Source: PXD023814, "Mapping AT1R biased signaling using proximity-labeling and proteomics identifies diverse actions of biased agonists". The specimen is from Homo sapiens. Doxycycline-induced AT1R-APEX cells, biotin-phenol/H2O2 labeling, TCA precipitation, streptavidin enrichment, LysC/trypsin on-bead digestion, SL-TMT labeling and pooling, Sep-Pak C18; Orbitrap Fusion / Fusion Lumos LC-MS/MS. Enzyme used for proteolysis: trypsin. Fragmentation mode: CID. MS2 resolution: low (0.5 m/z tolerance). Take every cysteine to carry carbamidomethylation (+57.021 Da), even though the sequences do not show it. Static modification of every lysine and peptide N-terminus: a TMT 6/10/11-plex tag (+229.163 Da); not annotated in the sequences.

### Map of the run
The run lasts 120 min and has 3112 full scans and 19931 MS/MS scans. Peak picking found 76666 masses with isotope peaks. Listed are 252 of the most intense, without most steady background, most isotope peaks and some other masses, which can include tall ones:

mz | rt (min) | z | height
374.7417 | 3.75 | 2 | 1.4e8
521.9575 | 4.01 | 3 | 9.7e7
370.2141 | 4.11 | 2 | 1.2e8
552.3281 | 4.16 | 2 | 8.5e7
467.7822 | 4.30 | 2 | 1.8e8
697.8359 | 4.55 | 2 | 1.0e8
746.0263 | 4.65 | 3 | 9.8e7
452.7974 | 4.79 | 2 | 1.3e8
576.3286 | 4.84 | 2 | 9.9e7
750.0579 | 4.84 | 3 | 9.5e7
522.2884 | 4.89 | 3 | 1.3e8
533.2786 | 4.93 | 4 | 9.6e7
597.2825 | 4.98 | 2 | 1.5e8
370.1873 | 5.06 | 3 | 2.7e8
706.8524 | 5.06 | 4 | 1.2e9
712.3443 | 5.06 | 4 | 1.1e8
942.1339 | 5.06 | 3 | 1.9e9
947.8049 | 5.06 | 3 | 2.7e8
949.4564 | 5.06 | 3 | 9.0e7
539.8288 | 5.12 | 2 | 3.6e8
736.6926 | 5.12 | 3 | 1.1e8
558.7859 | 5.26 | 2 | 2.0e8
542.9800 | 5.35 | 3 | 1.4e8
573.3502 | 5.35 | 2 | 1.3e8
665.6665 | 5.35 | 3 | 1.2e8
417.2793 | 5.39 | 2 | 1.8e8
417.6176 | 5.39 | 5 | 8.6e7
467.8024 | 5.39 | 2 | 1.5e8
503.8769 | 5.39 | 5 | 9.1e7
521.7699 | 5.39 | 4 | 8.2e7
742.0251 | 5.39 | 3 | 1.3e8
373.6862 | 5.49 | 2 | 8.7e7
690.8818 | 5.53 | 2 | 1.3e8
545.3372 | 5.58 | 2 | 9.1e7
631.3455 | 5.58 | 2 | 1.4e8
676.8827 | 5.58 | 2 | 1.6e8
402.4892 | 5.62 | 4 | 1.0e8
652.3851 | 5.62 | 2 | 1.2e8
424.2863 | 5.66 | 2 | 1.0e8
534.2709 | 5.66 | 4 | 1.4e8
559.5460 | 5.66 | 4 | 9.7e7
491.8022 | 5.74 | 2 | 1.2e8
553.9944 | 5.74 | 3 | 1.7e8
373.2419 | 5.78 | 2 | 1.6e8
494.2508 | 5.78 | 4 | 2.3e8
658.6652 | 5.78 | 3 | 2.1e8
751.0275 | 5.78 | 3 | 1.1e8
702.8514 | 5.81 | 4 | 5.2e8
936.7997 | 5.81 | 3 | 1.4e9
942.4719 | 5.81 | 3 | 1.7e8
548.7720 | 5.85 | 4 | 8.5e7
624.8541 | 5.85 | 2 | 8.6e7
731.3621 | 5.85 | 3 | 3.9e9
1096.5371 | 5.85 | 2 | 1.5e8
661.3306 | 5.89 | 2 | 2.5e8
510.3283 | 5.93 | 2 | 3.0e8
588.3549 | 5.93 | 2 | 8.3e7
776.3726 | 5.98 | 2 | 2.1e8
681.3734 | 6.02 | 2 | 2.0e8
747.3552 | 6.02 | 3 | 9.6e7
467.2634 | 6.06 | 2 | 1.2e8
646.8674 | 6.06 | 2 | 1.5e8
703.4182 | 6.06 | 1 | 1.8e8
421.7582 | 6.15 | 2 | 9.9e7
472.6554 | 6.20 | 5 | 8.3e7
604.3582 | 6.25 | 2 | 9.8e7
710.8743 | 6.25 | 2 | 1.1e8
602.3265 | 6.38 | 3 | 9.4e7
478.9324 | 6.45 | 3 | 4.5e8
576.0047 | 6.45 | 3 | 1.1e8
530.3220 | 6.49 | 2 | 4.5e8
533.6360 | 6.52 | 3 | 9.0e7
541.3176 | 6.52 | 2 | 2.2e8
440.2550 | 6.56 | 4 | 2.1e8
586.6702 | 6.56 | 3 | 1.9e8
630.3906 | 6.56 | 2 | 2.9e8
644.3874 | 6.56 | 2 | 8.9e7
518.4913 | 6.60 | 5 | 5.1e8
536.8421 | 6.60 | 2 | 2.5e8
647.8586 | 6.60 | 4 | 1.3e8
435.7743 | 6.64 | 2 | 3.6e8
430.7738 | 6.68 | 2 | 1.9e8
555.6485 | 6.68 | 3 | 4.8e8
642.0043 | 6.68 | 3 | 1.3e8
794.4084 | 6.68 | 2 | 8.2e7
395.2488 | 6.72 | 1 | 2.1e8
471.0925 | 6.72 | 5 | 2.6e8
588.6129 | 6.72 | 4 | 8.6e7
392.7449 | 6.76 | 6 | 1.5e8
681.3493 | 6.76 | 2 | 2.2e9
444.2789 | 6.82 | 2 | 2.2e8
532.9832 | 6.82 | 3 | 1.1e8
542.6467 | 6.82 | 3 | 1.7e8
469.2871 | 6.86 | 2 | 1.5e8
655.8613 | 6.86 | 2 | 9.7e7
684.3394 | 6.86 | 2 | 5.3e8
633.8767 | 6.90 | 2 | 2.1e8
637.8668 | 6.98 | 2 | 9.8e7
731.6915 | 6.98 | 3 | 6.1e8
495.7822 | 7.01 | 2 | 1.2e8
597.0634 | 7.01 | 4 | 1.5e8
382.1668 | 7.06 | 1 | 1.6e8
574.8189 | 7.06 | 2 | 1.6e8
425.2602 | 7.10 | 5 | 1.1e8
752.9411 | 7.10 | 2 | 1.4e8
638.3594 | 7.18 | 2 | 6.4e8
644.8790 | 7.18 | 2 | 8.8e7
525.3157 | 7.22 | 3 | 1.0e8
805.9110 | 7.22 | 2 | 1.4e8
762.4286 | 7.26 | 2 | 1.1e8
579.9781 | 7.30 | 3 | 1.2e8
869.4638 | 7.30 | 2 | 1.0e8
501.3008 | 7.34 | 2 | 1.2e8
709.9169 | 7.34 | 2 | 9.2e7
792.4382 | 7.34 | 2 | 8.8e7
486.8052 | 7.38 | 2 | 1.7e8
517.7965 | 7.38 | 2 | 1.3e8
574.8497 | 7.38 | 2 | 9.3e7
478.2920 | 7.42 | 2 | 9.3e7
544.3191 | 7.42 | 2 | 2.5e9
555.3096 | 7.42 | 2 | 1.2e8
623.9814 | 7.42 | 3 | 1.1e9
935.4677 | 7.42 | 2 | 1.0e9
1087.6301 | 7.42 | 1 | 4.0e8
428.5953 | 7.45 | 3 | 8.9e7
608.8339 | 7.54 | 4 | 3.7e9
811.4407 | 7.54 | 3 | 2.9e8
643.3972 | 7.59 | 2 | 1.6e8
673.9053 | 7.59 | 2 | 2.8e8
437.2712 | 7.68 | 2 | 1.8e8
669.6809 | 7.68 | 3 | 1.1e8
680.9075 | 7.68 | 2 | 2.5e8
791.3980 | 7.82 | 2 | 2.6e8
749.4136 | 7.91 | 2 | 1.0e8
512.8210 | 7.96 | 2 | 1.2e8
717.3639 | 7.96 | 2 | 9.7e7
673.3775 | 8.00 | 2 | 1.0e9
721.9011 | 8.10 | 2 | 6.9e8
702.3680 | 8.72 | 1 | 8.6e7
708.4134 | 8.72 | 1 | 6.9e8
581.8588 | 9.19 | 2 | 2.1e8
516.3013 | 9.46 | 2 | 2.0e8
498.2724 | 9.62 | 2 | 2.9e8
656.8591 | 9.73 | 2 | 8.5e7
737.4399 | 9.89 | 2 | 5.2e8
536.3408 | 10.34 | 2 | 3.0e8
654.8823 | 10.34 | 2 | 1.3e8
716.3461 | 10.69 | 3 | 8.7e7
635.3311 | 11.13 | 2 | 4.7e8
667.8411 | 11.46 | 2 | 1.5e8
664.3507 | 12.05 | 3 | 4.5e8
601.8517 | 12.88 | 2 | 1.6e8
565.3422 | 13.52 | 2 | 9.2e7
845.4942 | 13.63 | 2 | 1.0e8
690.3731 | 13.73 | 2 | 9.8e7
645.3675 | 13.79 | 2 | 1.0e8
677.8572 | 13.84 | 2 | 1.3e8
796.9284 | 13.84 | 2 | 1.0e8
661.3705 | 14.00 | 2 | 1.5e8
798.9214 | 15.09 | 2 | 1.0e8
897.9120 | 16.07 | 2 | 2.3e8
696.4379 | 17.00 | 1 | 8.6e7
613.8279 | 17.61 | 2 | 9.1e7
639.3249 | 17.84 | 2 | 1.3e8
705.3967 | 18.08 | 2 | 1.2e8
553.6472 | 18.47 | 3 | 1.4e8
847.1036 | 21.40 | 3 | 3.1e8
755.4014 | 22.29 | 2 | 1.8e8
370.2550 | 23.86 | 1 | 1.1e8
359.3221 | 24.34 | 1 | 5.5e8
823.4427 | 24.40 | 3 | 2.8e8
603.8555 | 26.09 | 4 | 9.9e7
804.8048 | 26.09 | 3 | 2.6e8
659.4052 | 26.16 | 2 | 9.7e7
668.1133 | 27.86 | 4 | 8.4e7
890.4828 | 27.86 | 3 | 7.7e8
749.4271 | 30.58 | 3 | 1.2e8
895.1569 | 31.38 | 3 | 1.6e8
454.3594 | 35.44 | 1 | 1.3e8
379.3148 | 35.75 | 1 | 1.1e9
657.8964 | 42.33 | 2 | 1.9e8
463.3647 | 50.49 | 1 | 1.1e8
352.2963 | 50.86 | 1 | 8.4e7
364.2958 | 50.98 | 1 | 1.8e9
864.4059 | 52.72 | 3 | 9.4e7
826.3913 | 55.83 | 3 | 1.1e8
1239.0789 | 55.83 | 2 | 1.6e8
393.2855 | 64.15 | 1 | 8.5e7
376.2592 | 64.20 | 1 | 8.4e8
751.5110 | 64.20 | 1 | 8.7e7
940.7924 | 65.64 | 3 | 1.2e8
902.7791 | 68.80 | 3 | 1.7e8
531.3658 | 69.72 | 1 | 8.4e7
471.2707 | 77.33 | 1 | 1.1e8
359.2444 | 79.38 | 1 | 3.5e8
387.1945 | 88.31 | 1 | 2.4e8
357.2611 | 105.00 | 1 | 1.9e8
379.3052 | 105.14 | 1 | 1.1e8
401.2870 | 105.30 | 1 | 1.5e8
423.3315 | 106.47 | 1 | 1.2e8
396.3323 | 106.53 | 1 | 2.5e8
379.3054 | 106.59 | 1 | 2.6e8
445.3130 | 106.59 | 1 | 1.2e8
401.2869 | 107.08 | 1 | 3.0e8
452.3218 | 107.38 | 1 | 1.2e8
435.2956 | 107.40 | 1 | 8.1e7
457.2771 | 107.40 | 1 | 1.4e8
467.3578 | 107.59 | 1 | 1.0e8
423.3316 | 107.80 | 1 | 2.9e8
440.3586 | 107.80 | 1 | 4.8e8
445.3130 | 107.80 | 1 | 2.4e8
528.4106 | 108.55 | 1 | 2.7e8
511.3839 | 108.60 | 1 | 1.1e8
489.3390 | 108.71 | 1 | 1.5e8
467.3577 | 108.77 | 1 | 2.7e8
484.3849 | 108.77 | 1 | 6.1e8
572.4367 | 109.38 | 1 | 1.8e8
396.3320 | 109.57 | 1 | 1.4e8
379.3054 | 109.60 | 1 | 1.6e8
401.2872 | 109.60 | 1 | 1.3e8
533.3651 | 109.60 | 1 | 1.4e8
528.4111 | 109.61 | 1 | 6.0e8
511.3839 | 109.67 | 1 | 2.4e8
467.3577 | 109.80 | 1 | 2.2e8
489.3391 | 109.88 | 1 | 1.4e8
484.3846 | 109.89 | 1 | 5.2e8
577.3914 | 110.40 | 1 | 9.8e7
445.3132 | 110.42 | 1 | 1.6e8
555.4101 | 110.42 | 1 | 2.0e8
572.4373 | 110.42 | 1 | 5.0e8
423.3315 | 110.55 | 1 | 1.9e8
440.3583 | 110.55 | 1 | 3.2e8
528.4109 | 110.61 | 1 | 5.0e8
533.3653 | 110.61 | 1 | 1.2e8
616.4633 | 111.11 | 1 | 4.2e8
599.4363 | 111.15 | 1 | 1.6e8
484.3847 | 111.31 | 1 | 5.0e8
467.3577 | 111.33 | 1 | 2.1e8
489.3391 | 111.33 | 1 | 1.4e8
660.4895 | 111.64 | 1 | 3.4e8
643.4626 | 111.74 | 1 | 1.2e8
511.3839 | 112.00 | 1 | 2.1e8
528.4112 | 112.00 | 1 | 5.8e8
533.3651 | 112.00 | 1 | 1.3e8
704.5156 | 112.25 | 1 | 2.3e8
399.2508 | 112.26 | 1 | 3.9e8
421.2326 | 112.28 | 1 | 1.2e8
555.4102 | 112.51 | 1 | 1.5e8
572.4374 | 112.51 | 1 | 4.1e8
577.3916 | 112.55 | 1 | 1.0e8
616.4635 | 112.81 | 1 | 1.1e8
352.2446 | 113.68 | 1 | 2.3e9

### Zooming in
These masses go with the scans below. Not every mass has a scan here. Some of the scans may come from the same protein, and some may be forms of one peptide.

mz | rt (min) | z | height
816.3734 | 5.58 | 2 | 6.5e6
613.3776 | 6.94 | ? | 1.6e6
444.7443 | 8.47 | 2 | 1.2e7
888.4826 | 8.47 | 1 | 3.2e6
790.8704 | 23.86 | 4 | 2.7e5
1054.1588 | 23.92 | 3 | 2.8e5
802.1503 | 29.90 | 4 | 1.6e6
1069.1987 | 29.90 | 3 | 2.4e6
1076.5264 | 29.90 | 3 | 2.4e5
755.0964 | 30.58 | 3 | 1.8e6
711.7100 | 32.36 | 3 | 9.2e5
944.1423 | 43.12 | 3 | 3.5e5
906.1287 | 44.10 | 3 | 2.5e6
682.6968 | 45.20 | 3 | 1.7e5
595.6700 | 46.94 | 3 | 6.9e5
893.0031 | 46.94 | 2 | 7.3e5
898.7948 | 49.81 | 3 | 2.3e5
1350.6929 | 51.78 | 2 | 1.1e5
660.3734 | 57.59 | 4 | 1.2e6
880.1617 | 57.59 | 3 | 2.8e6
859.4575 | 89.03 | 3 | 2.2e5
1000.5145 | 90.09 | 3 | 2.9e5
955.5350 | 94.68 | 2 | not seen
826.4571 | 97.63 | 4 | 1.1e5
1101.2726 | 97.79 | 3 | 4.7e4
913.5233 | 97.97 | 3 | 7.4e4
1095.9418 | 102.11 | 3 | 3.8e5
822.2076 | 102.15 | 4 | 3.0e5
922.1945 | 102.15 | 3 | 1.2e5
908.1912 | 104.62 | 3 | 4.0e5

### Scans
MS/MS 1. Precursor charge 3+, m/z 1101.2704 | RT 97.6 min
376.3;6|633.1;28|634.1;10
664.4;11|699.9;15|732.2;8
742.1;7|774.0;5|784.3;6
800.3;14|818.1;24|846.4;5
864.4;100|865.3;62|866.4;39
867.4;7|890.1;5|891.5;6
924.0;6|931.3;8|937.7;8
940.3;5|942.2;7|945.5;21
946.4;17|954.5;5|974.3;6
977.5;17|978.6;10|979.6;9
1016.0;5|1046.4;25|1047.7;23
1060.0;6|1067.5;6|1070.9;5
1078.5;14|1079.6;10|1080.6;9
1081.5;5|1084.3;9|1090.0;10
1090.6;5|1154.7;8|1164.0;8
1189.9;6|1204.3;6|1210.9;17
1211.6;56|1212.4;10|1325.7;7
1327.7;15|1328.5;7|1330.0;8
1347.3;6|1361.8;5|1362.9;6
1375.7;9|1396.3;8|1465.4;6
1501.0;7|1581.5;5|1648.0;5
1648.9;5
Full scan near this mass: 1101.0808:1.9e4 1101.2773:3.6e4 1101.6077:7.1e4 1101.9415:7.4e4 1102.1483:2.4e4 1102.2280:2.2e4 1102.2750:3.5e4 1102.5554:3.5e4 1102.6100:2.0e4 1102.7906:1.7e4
Possible sequences:
- FLWGIVTPLATAFGTSSSSATLPLM(ox)MK - tentative, 45%
- FLWGIVTPLATAFGTSSSSATLPLMM(ox)K - tentative, 40%
The site of the modification is ambiguous.
Protein: Neutral amino acid transporter B(0) (SLC1A5, Q15758)
Peak annotations (top candidate):
- 376.3: y1
- 664.4: b10^2+
- 800.3: y13^2+
- 864.4: y5
- 865.3: y5 isotope
- 937.7: y16^2+ or b16-H2O^2+
- 945.5: b6
- 977.5: y6
- 978.6: y6 isotope
- 1046.4: b7
- 1078.5: y7
- 1079.6: y7 isotope
- 1327.7: b10
- 1328.5: b10 isotope

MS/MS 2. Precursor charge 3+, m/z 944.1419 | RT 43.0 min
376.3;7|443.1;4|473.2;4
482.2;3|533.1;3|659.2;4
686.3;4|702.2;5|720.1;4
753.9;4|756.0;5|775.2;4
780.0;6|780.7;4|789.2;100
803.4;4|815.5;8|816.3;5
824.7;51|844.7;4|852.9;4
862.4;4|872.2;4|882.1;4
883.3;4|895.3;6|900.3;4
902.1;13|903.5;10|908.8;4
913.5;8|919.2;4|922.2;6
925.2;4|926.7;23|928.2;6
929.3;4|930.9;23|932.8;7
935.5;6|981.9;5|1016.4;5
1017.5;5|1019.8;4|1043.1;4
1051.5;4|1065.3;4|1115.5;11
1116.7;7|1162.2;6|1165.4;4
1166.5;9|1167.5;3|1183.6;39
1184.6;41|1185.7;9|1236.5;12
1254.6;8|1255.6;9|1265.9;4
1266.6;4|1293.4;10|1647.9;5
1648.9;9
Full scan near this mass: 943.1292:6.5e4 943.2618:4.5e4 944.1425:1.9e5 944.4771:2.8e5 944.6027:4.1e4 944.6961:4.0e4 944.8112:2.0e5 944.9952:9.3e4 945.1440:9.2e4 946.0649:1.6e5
Possible sequences:
- NVSTGDVNVEM(ox)NAAPGVDLTQLLNN - good, 90%
Protein: Keratin, type I cytoskeletal 10 (KRT10, P13645) (or a close relative), a common contaminant
Peak annotations:
- 443.1: b2
- 473.2: y4
- 702.2: y6
- 789.2: b13^2+
- 803.4: b6
- 824.7: b14^2+
- 913.5: y8-NH3
- 1016.4: b8
- 1115.5: b9 or b20^2+
- 1166.5: y11-NH3
- 1167.5: y11-NH3 isotope
- 1183.6: y11
- 1236.5: b22^2+
- 1254.6: y12
- 1647.9: b14

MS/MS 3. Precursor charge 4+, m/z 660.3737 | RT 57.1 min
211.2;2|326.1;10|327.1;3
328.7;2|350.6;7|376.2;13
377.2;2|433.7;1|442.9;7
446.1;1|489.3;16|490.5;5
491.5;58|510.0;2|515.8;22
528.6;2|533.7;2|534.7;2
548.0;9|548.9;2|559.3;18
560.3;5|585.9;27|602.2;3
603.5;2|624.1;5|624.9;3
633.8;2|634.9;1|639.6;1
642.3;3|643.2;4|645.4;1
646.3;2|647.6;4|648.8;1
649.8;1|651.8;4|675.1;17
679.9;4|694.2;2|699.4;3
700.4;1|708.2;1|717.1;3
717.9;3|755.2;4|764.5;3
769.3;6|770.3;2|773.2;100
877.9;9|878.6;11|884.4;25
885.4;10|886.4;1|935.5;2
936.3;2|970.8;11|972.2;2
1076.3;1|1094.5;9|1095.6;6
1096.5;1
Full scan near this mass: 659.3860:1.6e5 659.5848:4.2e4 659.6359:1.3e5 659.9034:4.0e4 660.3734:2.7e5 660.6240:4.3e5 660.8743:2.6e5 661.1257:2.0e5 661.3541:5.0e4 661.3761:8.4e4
Possible sequences:
- SELPLDPLPVPTEEGNPLLK with a sodium ion in place of a proton (+21.982 Da); the site is not settled - good, 90%
Protein: Neutral amino acid transporter B(0) (SLC1A5, Q15758)
Peak annotations:
- 376.2: y1
- 377.2: y1 isotope
- 489.3: y2
- 490.5: y2 isotope
- 491.5: b7^2+
- 548.0: b8^2+
- 559.3: b3
- 560.3: b3 isotope
- 675.1: y10^2+
- 699.4: y4
- 700.4: y4 isotope
- 769.3: b5
- 770.3: b5 isotope
- 773.2: y12^2+
- 877.9: y14^2+
- 884.4: b6
- 885.4: b6 isotope
- 935.5: y15^2+
- 970.8: b16^2+
- 1094.5: b8
- 1095.6: b8 isotope

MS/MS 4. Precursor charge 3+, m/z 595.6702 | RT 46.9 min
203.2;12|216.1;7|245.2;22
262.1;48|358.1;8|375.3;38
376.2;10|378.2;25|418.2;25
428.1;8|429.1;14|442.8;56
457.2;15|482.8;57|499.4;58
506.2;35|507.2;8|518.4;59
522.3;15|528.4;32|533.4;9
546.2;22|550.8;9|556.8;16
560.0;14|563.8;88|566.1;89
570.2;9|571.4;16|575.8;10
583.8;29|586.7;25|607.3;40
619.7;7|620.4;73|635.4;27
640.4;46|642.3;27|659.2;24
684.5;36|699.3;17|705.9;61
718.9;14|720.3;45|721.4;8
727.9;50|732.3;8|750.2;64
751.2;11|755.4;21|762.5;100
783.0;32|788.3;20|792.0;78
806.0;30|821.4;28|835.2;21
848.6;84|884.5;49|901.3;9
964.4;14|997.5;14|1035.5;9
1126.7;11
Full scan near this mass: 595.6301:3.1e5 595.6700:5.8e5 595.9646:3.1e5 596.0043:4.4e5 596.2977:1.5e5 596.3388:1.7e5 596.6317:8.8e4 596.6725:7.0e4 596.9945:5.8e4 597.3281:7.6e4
Possible sequences:
- NVQALEIELQSQLA - good, 90%
Protein: Keratin, type I cytoskeletal 10 (KRT10, P13645) (or a close relative), a common contaminant
Peak annotations:
- 203.2: y2
- 418.2: y4
- 499.4: b7^2+
- 546.2: y5
- 563.8: b8^2+
- 571.4: b3
- 620.4: b9^2+
- 642.3: b4 or y6-NH3
- 659.2: y6
- 684.5: b10^2+
- 718.9: b11-H2O^2+
- 727.9: b11^2+
- 755.4: b5
- 783.0: b12-H2O^2+
- 788.3: y7
- 792.0: b12^2+
- 848.6: b13^2+
- 884.5: b6
- 997.5: b7
- 1126.7: b8

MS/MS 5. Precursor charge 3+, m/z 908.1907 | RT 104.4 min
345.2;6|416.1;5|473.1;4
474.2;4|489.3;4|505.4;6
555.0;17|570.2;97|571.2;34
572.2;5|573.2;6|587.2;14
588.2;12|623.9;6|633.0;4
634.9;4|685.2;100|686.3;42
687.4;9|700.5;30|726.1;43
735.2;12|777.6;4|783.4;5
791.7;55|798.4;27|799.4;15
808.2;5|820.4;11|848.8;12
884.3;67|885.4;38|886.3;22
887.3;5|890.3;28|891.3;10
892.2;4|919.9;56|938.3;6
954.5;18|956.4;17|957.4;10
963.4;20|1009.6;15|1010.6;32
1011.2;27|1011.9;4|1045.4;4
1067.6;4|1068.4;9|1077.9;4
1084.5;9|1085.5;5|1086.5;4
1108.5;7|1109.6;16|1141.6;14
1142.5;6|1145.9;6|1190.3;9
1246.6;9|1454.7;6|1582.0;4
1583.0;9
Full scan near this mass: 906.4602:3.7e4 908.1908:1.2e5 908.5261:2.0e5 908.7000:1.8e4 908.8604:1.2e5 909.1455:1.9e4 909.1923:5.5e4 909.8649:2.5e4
Possible sequences:
- MIILPLVVCSLIGGAASLDPGALGR - firm, 99%
Protein: Neutral amino acid transporter B(0) (SLC1A5, Q15758)
Peak annotations:
- 345.2: y3
- 416.1: y4
- 473.1: y5
- 555.0: b8^2+
- 570.2: y6
- 587.2: b3
- 685.2: y7
- 686.3: y7 isotope
- 700.5: b4
- 791.7: b12^2+
- 798.4: y8
- 799.4: y8 isotope
- 808.2: y17^2+
- 820.4: b13^2+
- 884.3: b15^2+
- 919.9: b16^2+
- 938.3: y10-H2O
- 956.4: y10
- 957.4: y10 isotope
- 963.4: y20^2+ or b17^2+
- 1009.6: b7
- 1010.6: b18-H2O^2+
- 1011.9: y21^2+
- 1068.4: y22^2+ or b19-H2O^2+
- 1084.5: y12
- 1085.5: y12 isotope
- 1108.5: b8
- 1141.6: y13
- 1142.5: y13 isotope
- 1246.6: b23^2+
- 1454.7: y16
- 1582.0: b12

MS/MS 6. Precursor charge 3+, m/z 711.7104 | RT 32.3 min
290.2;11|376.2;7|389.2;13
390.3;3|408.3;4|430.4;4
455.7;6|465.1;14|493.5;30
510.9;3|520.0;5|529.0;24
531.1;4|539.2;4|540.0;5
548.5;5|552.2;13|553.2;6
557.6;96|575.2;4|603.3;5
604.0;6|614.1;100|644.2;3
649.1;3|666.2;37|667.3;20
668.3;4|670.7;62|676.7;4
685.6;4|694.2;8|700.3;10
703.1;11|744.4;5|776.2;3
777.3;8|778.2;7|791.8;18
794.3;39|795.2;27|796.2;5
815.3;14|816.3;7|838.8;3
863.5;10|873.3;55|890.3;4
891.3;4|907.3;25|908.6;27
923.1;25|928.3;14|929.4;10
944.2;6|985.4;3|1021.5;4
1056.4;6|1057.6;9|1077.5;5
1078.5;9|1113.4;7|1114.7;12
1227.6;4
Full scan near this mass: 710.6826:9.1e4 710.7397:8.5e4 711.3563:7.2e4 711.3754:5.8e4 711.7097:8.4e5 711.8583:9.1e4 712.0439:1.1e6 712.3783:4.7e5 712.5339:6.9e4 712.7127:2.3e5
Possible sequences:
- NVEGDALGAGLLQNYVDR - firm, 99%
Protein: Neutral amino acid transporter B(0) (SLC1A5, Q15758)
Peak annotations:
- 290.2: y2
- 389.2: y3
- 390.3: y3 isotope
- 529.0: b9^2+
- 539.2: y9^2+
- 552.2: y4
- 553.2: y4 isotope
- 557.6: b10^2+
- 603.3: y11^2+
- 614.1: b11^2+
- 666.2: y5
- 667.3: y5 isotope
- 670.7: b12^2+
- 776.2: y6-H2O
- 777.3: y6-NH3
- 791.8: b14^2+
- 794.3: y6
- 815.3: b6
- 816.3: b6 isotope
- 873.3: b15^2+
- 890.3: y7-NH3
- 907.3: y7
- 928.3: b7
- 929.4: b7 isotope
- 985.4: b8
- 1056.4: b9
- 1077.5: y9
- 1113.4: b10

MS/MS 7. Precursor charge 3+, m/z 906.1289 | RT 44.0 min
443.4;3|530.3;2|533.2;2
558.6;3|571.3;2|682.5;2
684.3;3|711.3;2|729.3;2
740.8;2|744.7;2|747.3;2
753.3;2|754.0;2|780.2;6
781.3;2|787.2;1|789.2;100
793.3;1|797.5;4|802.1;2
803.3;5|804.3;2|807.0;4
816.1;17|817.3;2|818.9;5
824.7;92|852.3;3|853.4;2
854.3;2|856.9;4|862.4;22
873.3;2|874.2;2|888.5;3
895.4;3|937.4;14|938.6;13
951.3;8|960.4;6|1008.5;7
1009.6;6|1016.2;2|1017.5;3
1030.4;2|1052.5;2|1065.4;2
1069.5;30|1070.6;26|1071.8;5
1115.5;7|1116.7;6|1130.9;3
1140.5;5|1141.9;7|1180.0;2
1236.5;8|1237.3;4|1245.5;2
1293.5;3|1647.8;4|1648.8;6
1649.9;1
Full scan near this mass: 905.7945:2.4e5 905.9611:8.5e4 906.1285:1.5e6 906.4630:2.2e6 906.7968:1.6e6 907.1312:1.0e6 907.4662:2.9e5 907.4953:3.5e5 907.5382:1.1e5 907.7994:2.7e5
Compared with scan 2, the neutral mass is about 114.04 Da lighter. The peaks in common include that scan's b6, b13^2+, b14, b14^2+ and b22^2+. Shifted by that mass: that scan's y11 to 1069.5 (y10 here), y12 to 1140.5 (y11 here).
Possible sequences:
- NVSTGDVNVEM(ox)NAAPGVDLTQLLN - good, 90%
Protein: Keratin, type I cytoskeletal 10 (KRT10, P13645) (or a close relative), a common contaminant
Peak annotations:
- 684.3: y6-NH3
- 753.3: b12^2+
- 789.2: b13^2+
- 803.3: b6
- 804.3: b6 isotope
- 824.7: b14^2+
- 1008.5: b18^2+
- 1069.5: y10
- 1140.5: y11
- 1236.5: b22^2+
- 1647.8: b14

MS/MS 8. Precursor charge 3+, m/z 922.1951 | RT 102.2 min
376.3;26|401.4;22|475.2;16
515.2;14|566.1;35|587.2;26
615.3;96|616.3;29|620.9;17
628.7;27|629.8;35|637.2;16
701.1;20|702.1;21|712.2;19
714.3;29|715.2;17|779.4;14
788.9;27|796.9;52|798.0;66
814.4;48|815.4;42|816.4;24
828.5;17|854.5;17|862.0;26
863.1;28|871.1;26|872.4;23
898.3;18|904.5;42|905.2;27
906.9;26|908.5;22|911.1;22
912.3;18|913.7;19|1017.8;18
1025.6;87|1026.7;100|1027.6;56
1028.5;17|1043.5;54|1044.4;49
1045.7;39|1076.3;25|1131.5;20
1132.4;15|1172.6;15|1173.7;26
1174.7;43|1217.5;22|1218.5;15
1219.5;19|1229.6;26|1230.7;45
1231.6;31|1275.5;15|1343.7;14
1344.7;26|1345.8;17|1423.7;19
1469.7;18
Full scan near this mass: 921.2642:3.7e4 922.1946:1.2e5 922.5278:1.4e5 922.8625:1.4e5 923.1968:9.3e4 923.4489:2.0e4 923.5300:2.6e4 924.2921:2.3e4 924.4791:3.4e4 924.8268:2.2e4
Possible sequences:
- MILNLTQSSGFNGFTPLVTLLLR - firm, 99%
Protein: E3 ubiquitin-protein ligase HUWE1 (HUWE1, Q7Z6Z7)
Peak annotations:
- 587.2: b3 or y10^2+
- 615.3: y5
- 616.3: y5 isotope
- 714.3: y6
- 715.2: y6 isotope
- 796.9: b13^2+
- 814.4: b5
- 1025.6: y9
- 1043.5: b7
- 1172.6: y10
- 1173.7: b20-H2O^2+
- 1217.5: b9
- 1218.5: b9 isotope
- 1229.6: y11
- 1343.7: y12

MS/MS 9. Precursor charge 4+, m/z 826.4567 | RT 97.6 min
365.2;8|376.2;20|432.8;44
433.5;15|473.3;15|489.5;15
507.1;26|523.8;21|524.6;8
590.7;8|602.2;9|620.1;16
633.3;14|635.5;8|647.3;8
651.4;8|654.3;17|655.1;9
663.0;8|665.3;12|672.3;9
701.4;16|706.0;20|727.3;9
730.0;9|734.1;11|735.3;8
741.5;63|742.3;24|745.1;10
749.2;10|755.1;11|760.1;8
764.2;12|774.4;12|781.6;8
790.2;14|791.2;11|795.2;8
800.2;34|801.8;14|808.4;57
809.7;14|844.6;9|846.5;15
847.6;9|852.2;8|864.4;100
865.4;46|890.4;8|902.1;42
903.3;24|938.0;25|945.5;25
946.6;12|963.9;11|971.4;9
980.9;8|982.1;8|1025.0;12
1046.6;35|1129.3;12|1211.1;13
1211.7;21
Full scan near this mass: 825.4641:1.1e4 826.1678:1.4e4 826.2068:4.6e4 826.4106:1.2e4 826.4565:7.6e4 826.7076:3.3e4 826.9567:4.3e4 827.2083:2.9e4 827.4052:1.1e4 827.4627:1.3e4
Possible sequences:
- FLWGIVTPLATAFGTSSSSATLPLM(ox)MK isolated at M+1 - good, 90%
- FLWGIVTPLATAFGTSSSSATLPLMM(ox)K isolated at M+1 - speculative, 10%
The site of the modification is ambiguous.
Protein: Neutral amino acid transporter B(0) (SLC1A5, Q15758)
Peak annotations (top candidate):
- 376.2: y1
- 432.8: y5^2+
- 489.5: y6^2+
- 654.3: y3
- 800.2: y13^2+
- 846.5: b5
- 847.6: b5 isotope
- 864.4: y5
- 865.4: y5 isotope
- 902.1: y15^2+
- 945.5: b6
- 1046.6: b7

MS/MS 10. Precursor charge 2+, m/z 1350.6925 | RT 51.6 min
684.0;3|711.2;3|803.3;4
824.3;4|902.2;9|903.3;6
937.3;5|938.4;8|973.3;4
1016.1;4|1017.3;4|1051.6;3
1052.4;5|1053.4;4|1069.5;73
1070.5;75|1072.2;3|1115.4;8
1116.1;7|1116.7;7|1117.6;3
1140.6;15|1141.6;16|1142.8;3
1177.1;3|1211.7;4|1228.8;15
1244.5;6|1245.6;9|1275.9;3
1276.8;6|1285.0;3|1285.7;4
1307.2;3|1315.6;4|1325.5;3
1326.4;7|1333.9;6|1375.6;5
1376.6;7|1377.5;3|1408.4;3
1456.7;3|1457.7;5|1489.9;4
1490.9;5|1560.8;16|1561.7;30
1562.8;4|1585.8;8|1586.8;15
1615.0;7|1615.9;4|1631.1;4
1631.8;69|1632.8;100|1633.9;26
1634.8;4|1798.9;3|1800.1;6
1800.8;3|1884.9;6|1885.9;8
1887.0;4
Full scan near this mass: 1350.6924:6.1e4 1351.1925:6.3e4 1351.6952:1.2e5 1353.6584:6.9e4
Against scan 7, the neutral mass is about 15.99 Da lighter. Recurring here: that scan's b6, y10 and y11. Shifted by that mass: scan 7's b14 to 1631.8.
Possible sequences:
- NVSTGDVNVEMNAAPGVDLTQLLN - good, 90%
Protein: Keratin, type I cytoskeletal 10 (KRT10, P13645) (or a close relative), a common contaminant
Peak annotations:
- 803.3: b6
- 902.2: b7
- 903.3: b7 isotope
- 1051.6: y10-H2O
- 1069.5: y10
- 1115.4: b9
- 1140.6: y11
- 1211.7: y12
- 1244.5: b10
- 1375.6: b11
- 1456.7: y14
- 1560.8: b13
- 1585.8: y15
- 1631.8: b14
- 1798.9: y17
- 1884.9: b17
- 1885.9: b17 isotope

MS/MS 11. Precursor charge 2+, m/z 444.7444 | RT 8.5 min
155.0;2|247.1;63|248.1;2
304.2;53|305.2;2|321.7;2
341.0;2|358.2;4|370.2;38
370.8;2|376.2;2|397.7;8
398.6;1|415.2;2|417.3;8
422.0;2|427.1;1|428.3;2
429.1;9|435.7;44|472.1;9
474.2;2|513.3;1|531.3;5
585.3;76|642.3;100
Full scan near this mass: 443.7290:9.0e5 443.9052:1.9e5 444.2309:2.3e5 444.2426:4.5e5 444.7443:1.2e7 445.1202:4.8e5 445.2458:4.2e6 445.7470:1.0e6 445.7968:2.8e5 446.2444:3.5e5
Possible sequences:
- QGGLGPM - firm, 99%
Protein: Peroxiredoxin-1 (PRDX1, Q06830)
Peak annotations:
- 247.1: y2
- 304.2: y3
- 358.2: b1
- 415.2: b2
- 417.3: y4
- 435.7: p-H2O^2+
- 472.1: b3
- 531.3: y6
- 585.3: b4
- 642.3: b5

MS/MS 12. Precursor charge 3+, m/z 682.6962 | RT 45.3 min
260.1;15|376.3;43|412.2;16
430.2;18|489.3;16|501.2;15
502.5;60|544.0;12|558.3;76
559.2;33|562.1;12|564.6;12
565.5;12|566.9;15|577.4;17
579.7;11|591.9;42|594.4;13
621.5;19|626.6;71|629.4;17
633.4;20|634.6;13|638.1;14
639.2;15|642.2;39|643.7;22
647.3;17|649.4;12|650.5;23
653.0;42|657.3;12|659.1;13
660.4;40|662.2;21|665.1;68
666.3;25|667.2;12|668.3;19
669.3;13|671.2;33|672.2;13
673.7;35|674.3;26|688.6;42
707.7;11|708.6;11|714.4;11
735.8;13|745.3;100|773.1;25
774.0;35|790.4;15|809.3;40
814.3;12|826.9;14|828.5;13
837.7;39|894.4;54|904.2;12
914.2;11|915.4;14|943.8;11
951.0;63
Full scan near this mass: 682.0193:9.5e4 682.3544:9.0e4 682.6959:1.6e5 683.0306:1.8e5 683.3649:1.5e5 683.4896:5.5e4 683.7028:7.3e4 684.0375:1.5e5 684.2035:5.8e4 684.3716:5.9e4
Possible sequences:
- SCTVLNVEGDALGAGLLQ - good, 90%
Protein: Neutral amino acid transporter B(0) (SLC1A5, Q15758)
Peak annotations:
- 260.1: y2
- 412.2: y4-H2O
- 430.2: y4
- 501.2: y5
- 558.3: y6
- 559.2: y6 isotope
- 653.0: b10^2+
- 671.2: y7
- 672.2: y7 isotope
- 688.6: b11^2+
- 745.3: b12^2+
- 790.4: b5
- 809.3: b14^2+
- 837.7: b15^2+
- 894.4: b16^2+

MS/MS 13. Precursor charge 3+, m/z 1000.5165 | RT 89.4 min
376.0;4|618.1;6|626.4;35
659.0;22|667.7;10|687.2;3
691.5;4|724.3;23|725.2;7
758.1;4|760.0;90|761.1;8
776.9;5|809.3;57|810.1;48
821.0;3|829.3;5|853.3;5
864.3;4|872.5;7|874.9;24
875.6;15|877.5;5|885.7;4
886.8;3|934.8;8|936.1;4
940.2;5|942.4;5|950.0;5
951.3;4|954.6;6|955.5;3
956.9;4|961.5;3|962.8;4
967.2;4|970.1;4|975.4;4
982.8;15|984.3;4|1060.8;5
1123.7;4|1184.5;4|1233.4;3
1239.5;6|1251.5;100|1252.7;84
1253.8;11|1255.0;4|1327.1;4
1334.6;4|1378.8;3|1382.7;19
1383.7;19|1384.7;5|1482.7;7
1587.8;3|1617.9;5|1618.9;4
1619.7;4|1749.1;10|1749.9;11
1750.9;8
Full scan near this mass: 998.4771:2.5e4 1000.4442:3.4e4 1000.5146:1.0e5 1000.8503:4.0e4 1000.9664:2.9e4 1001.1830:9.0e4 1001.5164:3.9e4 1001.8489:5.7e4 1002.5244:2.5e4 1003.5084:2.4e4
Possible sequences:
- SVLEDMEDSVLAVMPPDIAAEAQALR - good, 90%
Protein: E3 ubiquitin-protein ligase HUWE1 (HUWE1, Q7Z6Z7)
Peak annotations:
- 626.4: y12^2+
- 667.7: b10^2+
- 687.2: y6
- 724.3: b11^2+
- 760.0: b12^2+
- 776.9: y15^2+
- 809.3: b13^2+
- 829.3: y8
- 874.9: b14^2+
- 942.4: y9
- 984.3: y19^2+
- 1251.5: y12
- 1252.7: y12 isotope
- 1334.6: b10
- 1382.7: y13
- 1383.7: y13 isotope
- 1617.9: b13
- 1618.9: b13 isotope
- 1749.1: b14

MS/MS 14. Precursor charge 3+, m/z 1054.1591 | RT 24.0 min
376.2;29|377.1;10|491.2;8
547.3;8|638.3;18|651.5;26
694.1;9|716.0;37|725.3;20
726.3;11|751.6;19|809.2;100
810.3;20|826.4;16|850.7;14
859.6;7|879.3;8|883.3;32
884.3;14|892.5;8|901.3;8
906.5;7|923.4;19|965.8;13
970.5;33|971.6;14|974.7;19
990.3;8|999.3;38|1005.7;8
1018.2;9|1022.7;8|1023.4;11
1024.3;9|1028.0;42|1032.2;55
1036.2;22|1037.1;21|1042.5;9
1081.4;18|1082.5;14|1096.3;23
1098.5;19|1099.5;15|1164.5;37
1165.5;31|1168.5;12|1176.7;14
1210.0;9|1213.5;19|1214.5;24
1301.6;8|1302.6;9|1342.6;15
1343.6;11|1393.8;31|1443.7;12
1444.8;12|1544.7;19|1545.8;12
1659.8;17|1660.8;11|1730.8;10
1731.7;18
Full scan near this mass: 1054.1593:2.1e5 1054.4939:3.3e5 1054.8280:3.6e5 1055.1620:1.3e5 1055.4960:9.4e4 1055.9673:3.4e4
Possible sequences:
- MWFDNQIHEADTTEDQSGTSFDK - firm, 99%
Protein: Sodium/potassium-transporting ATPase subunit alpha-3 (ATP1A3, P13637)
Peak annotations:
- 376.2: y1
- 377.1: y1 isotope
- 491.2: y2
- 547.3: b2
- 638.3: y3
- 651.5: b8^2+
- 694.1: b3
- 716.0: b9^2+
- 725.3: y4
- 726.3: y4 isotope
- 751.6: b10^2+
- 809.2: b11^2+ or b4
- 826.4: y5
- 859.6: b12^2+
- 883.3: y6
- 884.3: y6 isotope
- 901.3: b13-NH3^2+ or b13-H2O^2+
- 906.5: b5-NH3
- 923.4: b5
- 970.5: y7
- 971.6: y7 isotope
- 974.7: b14^2+
- 999.3: y16^2+
- 1032.2: b15^2+
- 1081.4: y8-NH3
- 1082.5: y8-NH3 isotope
- 1096.3: b16^2+
- 1098.5: y8
- 1099.5: y8 isotope
- 1164.5: b7
- 1165.5: b7 isotope
- 1176.7: y19^2+
- 1213.5: y9
- 1301.6: b8
- 1342.6: y10
- 1343.6: y10 isotope
- 1443.7: y11
- 1444.8: y11 isotope
- 1544.7: y12
- 1545.8: y12 isotope
- 1659.8: y13
- 1660.8: y13 isotope
- 1730.8: y14

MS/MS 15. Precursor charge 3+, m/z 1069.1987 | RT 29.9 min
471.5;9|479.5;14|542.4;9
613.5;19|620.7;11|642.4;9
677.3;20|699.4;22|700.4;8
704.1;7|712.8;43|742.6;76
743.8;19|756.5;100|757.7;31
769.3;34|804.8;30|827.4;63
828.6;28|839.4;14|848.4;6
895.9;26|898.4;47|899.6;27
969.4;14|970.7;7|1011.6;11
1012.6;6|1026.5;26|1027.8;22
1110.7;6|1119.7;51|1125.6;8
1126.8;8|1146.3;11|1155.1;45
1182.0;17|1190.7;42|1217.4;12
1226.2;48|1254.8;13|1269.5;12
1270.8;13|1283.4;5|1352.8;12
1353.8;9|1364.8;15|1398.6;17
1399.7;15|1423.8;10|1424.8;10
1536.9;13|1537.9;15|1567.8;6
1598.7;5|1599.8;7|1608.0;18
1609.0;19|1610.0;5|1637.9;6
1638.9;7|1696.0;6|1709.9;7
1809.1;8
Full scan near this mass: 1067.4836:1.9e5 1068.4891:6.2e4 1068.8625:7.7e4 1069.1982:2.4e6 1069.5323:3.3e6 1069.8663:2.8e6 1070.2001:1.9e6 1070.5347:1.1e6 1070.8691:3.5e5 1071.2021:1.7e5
Possible sequences:
- GLAAAEPTANGGLALASIEDQGAAAGGYCGSR - firm, 99%
Protein: Neutral amino acid transporter B(0) (SLC1A5, Q15758)
Peak annotations:
- 479.5: y4
- 542.4: b4
- 613.5: b5
- 642.4: y5
- 699.4: y6
- 700.4: y6 isotope
- 742.6: b6
- 756.5: y7
- 769.3: b15^2+
- 804.8: b16^2+
- 827.4: y8
- 828.6: y8 isotope
- 898.4: y9
- 969.4: y10
- 1011.6: b9
- 1026.5: y11
- 1125.6: b10
- 1269.5: y13
- 1352.8: b13
- 1353.8: b13 isotope
- 1398.6: y14
- 1399.7: y14 isotope
- 1423.8: b14
- 1424.8: b14 isotope
- 1536.9: b15
- 1537.9: b15 isotope
- 1598.7: y16
- 1608.0: b16
- 1609.0: b16 isotope

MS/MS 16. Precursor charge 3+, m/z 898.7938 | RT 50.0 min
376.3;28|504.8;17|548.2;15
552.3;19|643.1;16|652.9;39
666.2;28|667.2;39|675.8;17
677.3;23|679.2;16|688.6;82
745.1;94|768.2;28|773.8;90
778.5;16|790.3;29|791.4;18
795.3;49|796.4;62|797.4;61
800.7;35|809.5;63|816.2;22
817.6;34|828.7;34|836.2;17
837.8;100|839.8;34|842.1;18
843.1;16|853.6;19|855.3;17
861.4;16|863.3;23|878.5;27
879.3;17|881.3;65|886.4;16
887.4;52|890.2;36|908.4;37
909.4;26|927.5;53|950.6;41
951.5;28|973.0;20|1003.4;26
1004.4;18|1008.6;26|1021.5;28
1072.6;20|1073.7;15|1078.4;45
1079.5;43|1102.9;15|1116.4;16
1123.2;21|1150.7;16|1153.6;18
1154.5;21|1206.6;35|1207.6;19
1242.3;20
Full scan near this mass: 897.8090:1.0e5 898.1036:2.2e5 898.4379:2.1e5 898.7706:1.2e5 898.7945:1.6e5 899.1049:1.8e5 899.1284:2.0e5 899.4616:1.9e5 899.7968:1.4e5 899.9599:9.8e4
Compared with scan 6, the neutral mass is about 561.25 Da heavier. Recurring here: that scan's y4. Moved by the same mass, divided by the ion's charge: scan 6's b10^2+ to 837.8 (b15^2+ here), b15^2+ to 1153.6 (b20^2+ here).
Possible sequences:
- SCTVLNVEGDALGAGLLQN(deam)YVDR - fair, 70%
- SCTVLNVEGDALGAGLLQ(deam)NYVDR - speculative, 20%
The site of the modification is ambiguous.
Protein: Neutral amino acid transporter B(0) (SLC1A5, Q15758)
Peak annotations (top candidate):
- 552.3: y4
- 667.2: y5
- 677.3: b4
- 688.6: b11^2+
- 745.1: b12^2+
- 773.8: b13^2+
- 790.3: b5
- 791.4: b5 isotope
- 795.3: y6
- 837.8: b15^2+
- 886.4: b6-H2O
- 908.4: y7
- 909.4: y7 isotope
- 950.6: b17^2+
- 1003.4: b7 or y8-H2O
- 1021.5: y8
- 1078.4: y9
- 1153.6: b20^2+
- 1206.6: y11
- 1207.6: y11 isotope

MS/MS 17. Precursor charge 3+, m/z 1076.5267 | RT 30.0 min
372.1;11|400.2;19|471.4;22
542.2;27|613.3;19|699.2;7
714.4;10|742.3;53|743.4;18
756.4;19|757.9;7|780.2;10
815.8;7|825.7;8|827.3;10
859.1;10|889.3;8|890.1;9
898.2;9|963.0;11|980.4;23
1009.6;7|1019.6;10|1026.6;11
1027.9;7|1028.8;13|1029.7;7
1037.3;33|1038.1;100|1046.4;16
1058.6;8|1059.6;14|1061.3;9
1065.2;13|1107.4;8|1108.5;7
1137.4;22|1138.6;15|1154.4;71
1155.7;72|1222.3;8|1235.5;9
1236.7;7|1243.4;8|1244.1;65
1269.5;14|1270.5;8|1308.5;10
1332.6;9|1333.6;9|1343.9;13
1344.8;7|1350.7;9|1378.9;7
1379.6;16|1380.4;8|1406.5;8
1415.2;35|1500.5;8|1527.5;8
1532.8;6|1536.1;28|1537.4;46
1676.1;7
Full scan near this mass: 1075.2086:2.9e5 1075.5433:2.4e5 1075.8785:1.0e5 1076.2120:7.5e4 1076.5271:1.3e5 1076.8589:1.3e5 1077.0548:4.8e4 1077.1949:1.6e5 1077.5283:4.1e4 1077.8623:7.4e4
Possible sequences: unidentified

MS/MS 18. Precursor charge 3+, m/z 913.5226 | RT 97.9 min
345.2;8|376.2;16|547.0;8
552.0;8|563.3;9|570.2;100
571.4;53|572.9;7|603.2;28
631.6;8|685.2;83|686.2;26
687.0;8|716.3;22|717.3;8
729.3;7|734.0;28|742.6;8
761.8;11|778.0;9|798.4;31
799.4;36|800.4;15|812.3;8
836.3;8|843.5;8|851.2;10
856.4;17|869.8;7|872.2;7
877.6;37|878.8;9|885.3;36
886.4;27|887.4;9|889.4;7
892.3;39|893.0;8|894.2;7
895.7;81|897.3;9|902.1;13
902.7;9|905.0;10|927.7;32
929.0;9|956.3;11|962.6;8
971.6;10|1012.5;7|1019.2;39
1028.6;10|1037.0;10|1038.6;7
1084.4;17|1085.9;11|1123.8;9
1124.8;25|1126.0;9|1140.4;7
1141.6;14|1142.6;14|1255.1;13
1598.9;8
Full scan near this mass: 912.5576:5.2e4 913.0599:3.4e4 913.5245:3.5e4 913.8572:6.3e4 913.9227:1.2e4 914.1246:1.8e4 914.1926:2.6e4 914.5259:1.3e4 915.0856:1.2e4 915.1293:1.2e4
Against scan 5, this peptide measures about 16.00 Da heavier. The peaks in common include scan 5's y3, y6, y7, y8, y10, y12 and y13. Moved by the same mass, divided by the ion's charge: that scan's b3 to 603.2, b4 to 716.3, b12^2+ to 799.4, b15^2+ to 892.3, b16^2+ to 927.7.
Possible sequences:
- M(ox)IILPLVVCSLIGGAASLDPGALGR - firm, 99%
Protein: Neutral amino acid transporter B(0) (SLC1A5, Q15758)
Peak annotations:
- 345.2: y3
- 570.2: y6
- 571.4: y13^2+
- 603.2: b3
- 685.2: y7
- 686.2: y7 isotope
- 716.3: b4
- 717.3: b4 isotope
- 798.4: y8
- 799.4: b12^2+
- 856.4: b14^2+
- 885.3: y9
- 892.3: b15^2+
- 927.7: b16^2+
- 956.3: y10
- 1012.5: y21^2+
- 1084.4: y12
- 1141.6: y13

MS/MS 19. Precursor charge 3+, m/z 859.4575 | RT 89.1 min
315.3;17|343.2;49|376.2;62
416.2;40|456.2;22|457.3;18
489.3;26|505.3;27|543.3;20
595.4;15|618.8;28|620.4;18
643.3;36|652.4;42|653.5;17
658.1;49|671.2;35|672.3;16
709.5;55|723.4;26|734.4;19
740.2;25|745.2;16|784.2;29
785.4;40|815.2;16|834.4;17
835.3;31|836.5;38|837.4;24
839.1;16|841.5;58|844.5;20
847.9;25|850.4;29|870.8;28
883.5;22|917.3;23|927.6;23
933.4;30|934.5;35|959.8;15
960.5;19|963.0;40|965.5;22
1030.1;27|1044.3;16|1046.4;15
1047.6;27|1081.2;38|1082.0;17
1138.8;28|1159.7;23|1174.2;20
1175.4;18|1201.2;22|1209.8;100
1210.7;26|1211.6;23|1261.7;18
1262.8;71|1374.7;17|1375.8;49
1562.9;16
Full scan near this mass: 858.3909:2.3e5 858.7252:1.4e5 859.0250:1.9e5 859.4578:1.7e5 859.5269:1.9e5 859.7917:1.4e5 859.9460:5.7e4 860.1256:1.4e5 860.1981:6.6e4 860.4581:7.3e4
Possible sequences:
- ADLEMQIESLTEELAYLK with a sodium ion in place of a proton (+21.982 Da); the site is not settled - good, 90%
Protein: Keratin, type I cytoskeletal 10 (KRT10, P13645) (or a close relative), a common contaminant
Peak annotations:
- 376.2: y1
- 416.2: b2
- 489.3: y2
- 652.4: y3
- 653.5: y3 isotope
- 671.2: b10-H2O^2+
- 709.5: y10^2+
- 723.4: y4
- 836.5: y5
- 837.4: y5 isotope
- 870.8: b13^2+
- 917.3: b6
- 927.6: b14^2+
- 960.5: y14^2+
- 963.0: b15^2+
- 965.5: y6
- 1044.3: b16^2+
- 1081.2: y16^2+
- 1138.8: y17^2+
- 1159.7: b8

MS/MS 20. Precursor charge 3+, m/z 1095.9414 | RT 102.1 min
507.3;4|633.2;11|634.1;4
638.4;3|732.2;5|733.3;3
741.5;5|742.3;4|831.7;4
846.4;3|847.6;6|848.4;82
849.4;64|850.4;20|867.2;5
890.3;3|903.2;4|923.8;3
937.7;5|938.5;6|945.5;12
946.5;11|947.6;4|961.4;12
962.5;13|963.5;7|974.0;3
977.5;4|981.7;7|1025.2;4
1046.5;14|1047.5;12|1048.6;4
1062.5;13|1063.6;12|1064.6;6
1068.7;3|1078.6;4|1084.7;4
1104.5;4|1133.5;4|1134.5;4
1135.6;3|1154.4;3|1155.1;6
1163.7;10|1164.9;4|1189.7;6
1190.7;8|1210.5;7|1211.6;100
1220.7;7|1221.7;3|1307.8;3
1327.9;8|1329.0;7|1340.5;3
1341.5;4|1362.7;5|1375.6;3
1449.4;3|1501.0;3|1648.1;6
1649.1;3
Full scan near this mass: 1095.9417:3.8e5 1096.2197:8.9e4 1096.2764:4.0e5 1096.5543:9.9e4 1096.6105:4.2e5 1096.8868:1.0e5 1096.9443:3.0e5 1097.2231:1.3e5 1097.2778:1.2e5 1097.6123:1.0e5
Possible sequences:
- FLWGIVTPLATAFGTSSSSATLPLMMK - firm, 99%
Protein: Neutral amino acid transporter B(0) (SLC1A5, Q15758)
Peak annotations:
- 507.3: y2
- 638.4: y3
- 846.4: b5
- 848.4: y5
- 945.5: b6
- 961.4: y6
- 1046.5: b7
- 1062.5: y7
- 1133.5: y8
- 1211.6: y22-H2O^2+
- 1307.8: y10

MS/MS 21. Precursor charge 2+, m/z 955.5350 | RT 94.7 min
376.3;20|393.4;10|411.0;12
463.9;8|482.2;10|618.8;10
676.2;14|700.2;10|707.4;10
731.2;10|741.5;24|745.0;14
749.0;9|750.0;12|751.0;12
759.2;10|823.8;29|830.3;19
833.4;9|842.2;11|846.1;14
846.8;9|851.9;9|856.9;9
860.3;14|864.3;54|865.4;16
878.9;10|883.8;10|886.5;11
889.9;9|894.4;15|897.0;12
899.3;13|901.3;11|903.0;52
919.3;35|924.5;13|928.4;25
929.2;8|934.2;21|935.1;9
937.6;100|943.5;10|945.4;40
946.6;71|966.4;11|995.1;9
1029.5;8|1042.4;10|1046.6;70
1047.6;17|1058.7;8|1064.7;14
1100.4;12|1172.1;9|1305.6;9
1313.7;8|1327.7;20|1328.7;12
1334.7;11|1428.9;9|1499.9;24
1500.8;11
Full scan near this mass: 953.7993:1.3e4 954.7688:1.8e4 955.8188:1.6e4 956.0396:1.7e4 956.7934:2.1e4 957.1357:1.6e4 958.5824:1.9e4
Possible sequences:
- FLWGIVTPLATAFGTS - good, 90%
Protein: Neutral amino acid transporter B(0) (SLC1A5, Q15758)
Peak annotations:
- 411.0: y4
- 482.2: y5
- 676.2: b3
- 864.3: y9
- 865.4: y9 isotope
- 945.4: b6
- 946.6: p-H2O^2+
- 1046.6: b7
- 1047.6: b7 isotope
- 1327.7: b10
- 1328.7: b10 isotope
- 1428.9: b11
- 1499.9: b12
- 1500.8: b12 isotope

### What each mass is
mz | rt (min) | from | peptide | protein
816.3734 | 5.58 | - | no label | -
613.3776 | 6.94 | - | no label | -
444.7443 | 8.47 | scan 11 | QGGLGPM | PRDX1
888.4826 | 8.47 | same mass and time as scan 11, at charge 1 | QGGLGPM | PRDX1
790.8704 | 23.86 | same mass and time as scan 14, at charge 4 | MWFDNQIHEADTTEDQSGTSFDK | ATP1A3
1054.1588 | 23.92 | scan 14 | MWFDNQIHEADTTEDQSGTSFDK | ATP1A3
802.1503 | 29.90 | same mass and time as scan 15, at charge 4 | GLAAAEPTANGGLALASIEDQGAAAGGYCGSR | SLC1A5
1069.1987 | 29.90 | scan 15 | GLAAAEPTANGGLALASIEDQGAAAGGYCGSR | SLC1A5
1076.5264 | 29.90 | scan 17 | no label | -
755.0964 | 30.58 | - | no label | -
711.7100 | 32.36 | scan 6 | NVEGDALGAGLLQNYVDR | SLC1A5
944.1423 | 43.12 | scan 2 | NVSTGDVNVEM(ox)NAAPGVDLTQLLNN | KRT10 (or a close relative), a contaminant
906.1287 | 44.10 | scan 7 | NVSTGDVNVEM(ox)NAAPGVDLTQLLN | KRT10 (or a close relative), a contaminant
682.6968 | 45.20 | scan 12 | SCTVLNVEGDALGAGLLQ | SLC1A5
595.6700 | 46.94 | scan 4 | NVQALEIELQSQLA | KRT10 (or a close relative), a contaminant
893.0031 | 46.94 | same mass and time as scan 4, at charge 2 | NVQALEIELQSQLA | KRT10 (or a close relative), a contaminant
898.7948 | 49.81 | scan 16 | SCTVLNVEGDALGAGLLQN(deam)YVDR (site uncertain) | SLC1A5
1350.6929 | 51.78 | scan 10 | NVSTGDVNVEMNAAPGVDLTQLLN | KRT10 (or a close relative), a contaminant
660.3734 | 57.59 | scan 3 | SELPLDPLPVPTEEGNPLLK with a sodium ion in place of a proton (+21.982 Da) (unlocalised) | SLC1A5
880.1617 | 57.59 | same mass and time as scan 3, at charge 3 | SELPLDPLPVPTEEGNPLLK with a sodium ion in place of a proton (+21.982 Da) (unlocalised) | SLC1A5
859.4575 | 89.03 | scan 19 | ADLEMQIESLTEELAYLK plus a sodium ion in place of a proton (+21.982 Da), site not determined | KRT10 (or a close relative), a contaminant
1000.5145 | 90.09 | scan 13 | SVLEDMEDSVLAVMPPDIAAEAQALR | HUWE1
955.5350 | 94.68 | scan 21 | FLWGIVTPLATAFGTS | SLC1A5
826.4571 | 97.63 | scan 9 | FLWGIVTPLATAFGTSSSSATLPLM(ox)MK isolated at M+1 (site uncertain) | SLC1A5
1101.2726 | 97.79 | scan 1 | FLWGIVTPLATAFGTSSSSATLPLM(ox)MK (site uncertain) | SLC1A5
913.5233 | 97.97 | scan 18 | M(ox)IILPLVVCSLIGGAASLDPGALGR | SLC1A5
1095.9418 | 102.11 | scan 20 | FLWGIVTPLATAFGTSSSSATLPLMMK | SLC1A5
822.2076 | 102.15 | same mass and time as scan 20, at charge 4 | FLWGIVTPLATAFGTSSSSATLPLMMK | SLC1A5
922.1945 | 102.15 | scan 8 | MILNLTQSSGFNGFTPLVTLLLR | HUWE1
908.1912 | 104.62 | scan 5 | MIILPLVVCSLIGGAASLDPGALGR | SLC1A5

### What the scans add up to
- Scans 1, 3, 5, 6, 9, 12, 15, 16, 18, 20 and 21: 8 peptides of Neutral amino acid transporter B(0) (SLC1A5, Q15758). These scans cover residues 11-42, 102-126, 336-362, 466-488 and 503-522 of its 541 residues.
- Scans 2, 4, 7, 10 and 19: 4 peptides of Keratin, type I cytoskeletal 10 (KRT10, P13645), a common contaminant. These scans cover residues 267-284, 296-320 and 371-384 of its 584 residues.
- Scans 8 and 13: 2 peptides of E3 ubiquitin-protein ligase HUWE1 (HUWE1, Q7Z6Z7). These scans cover residues 1803-1825 and 3072-3097 of its 4374 residues.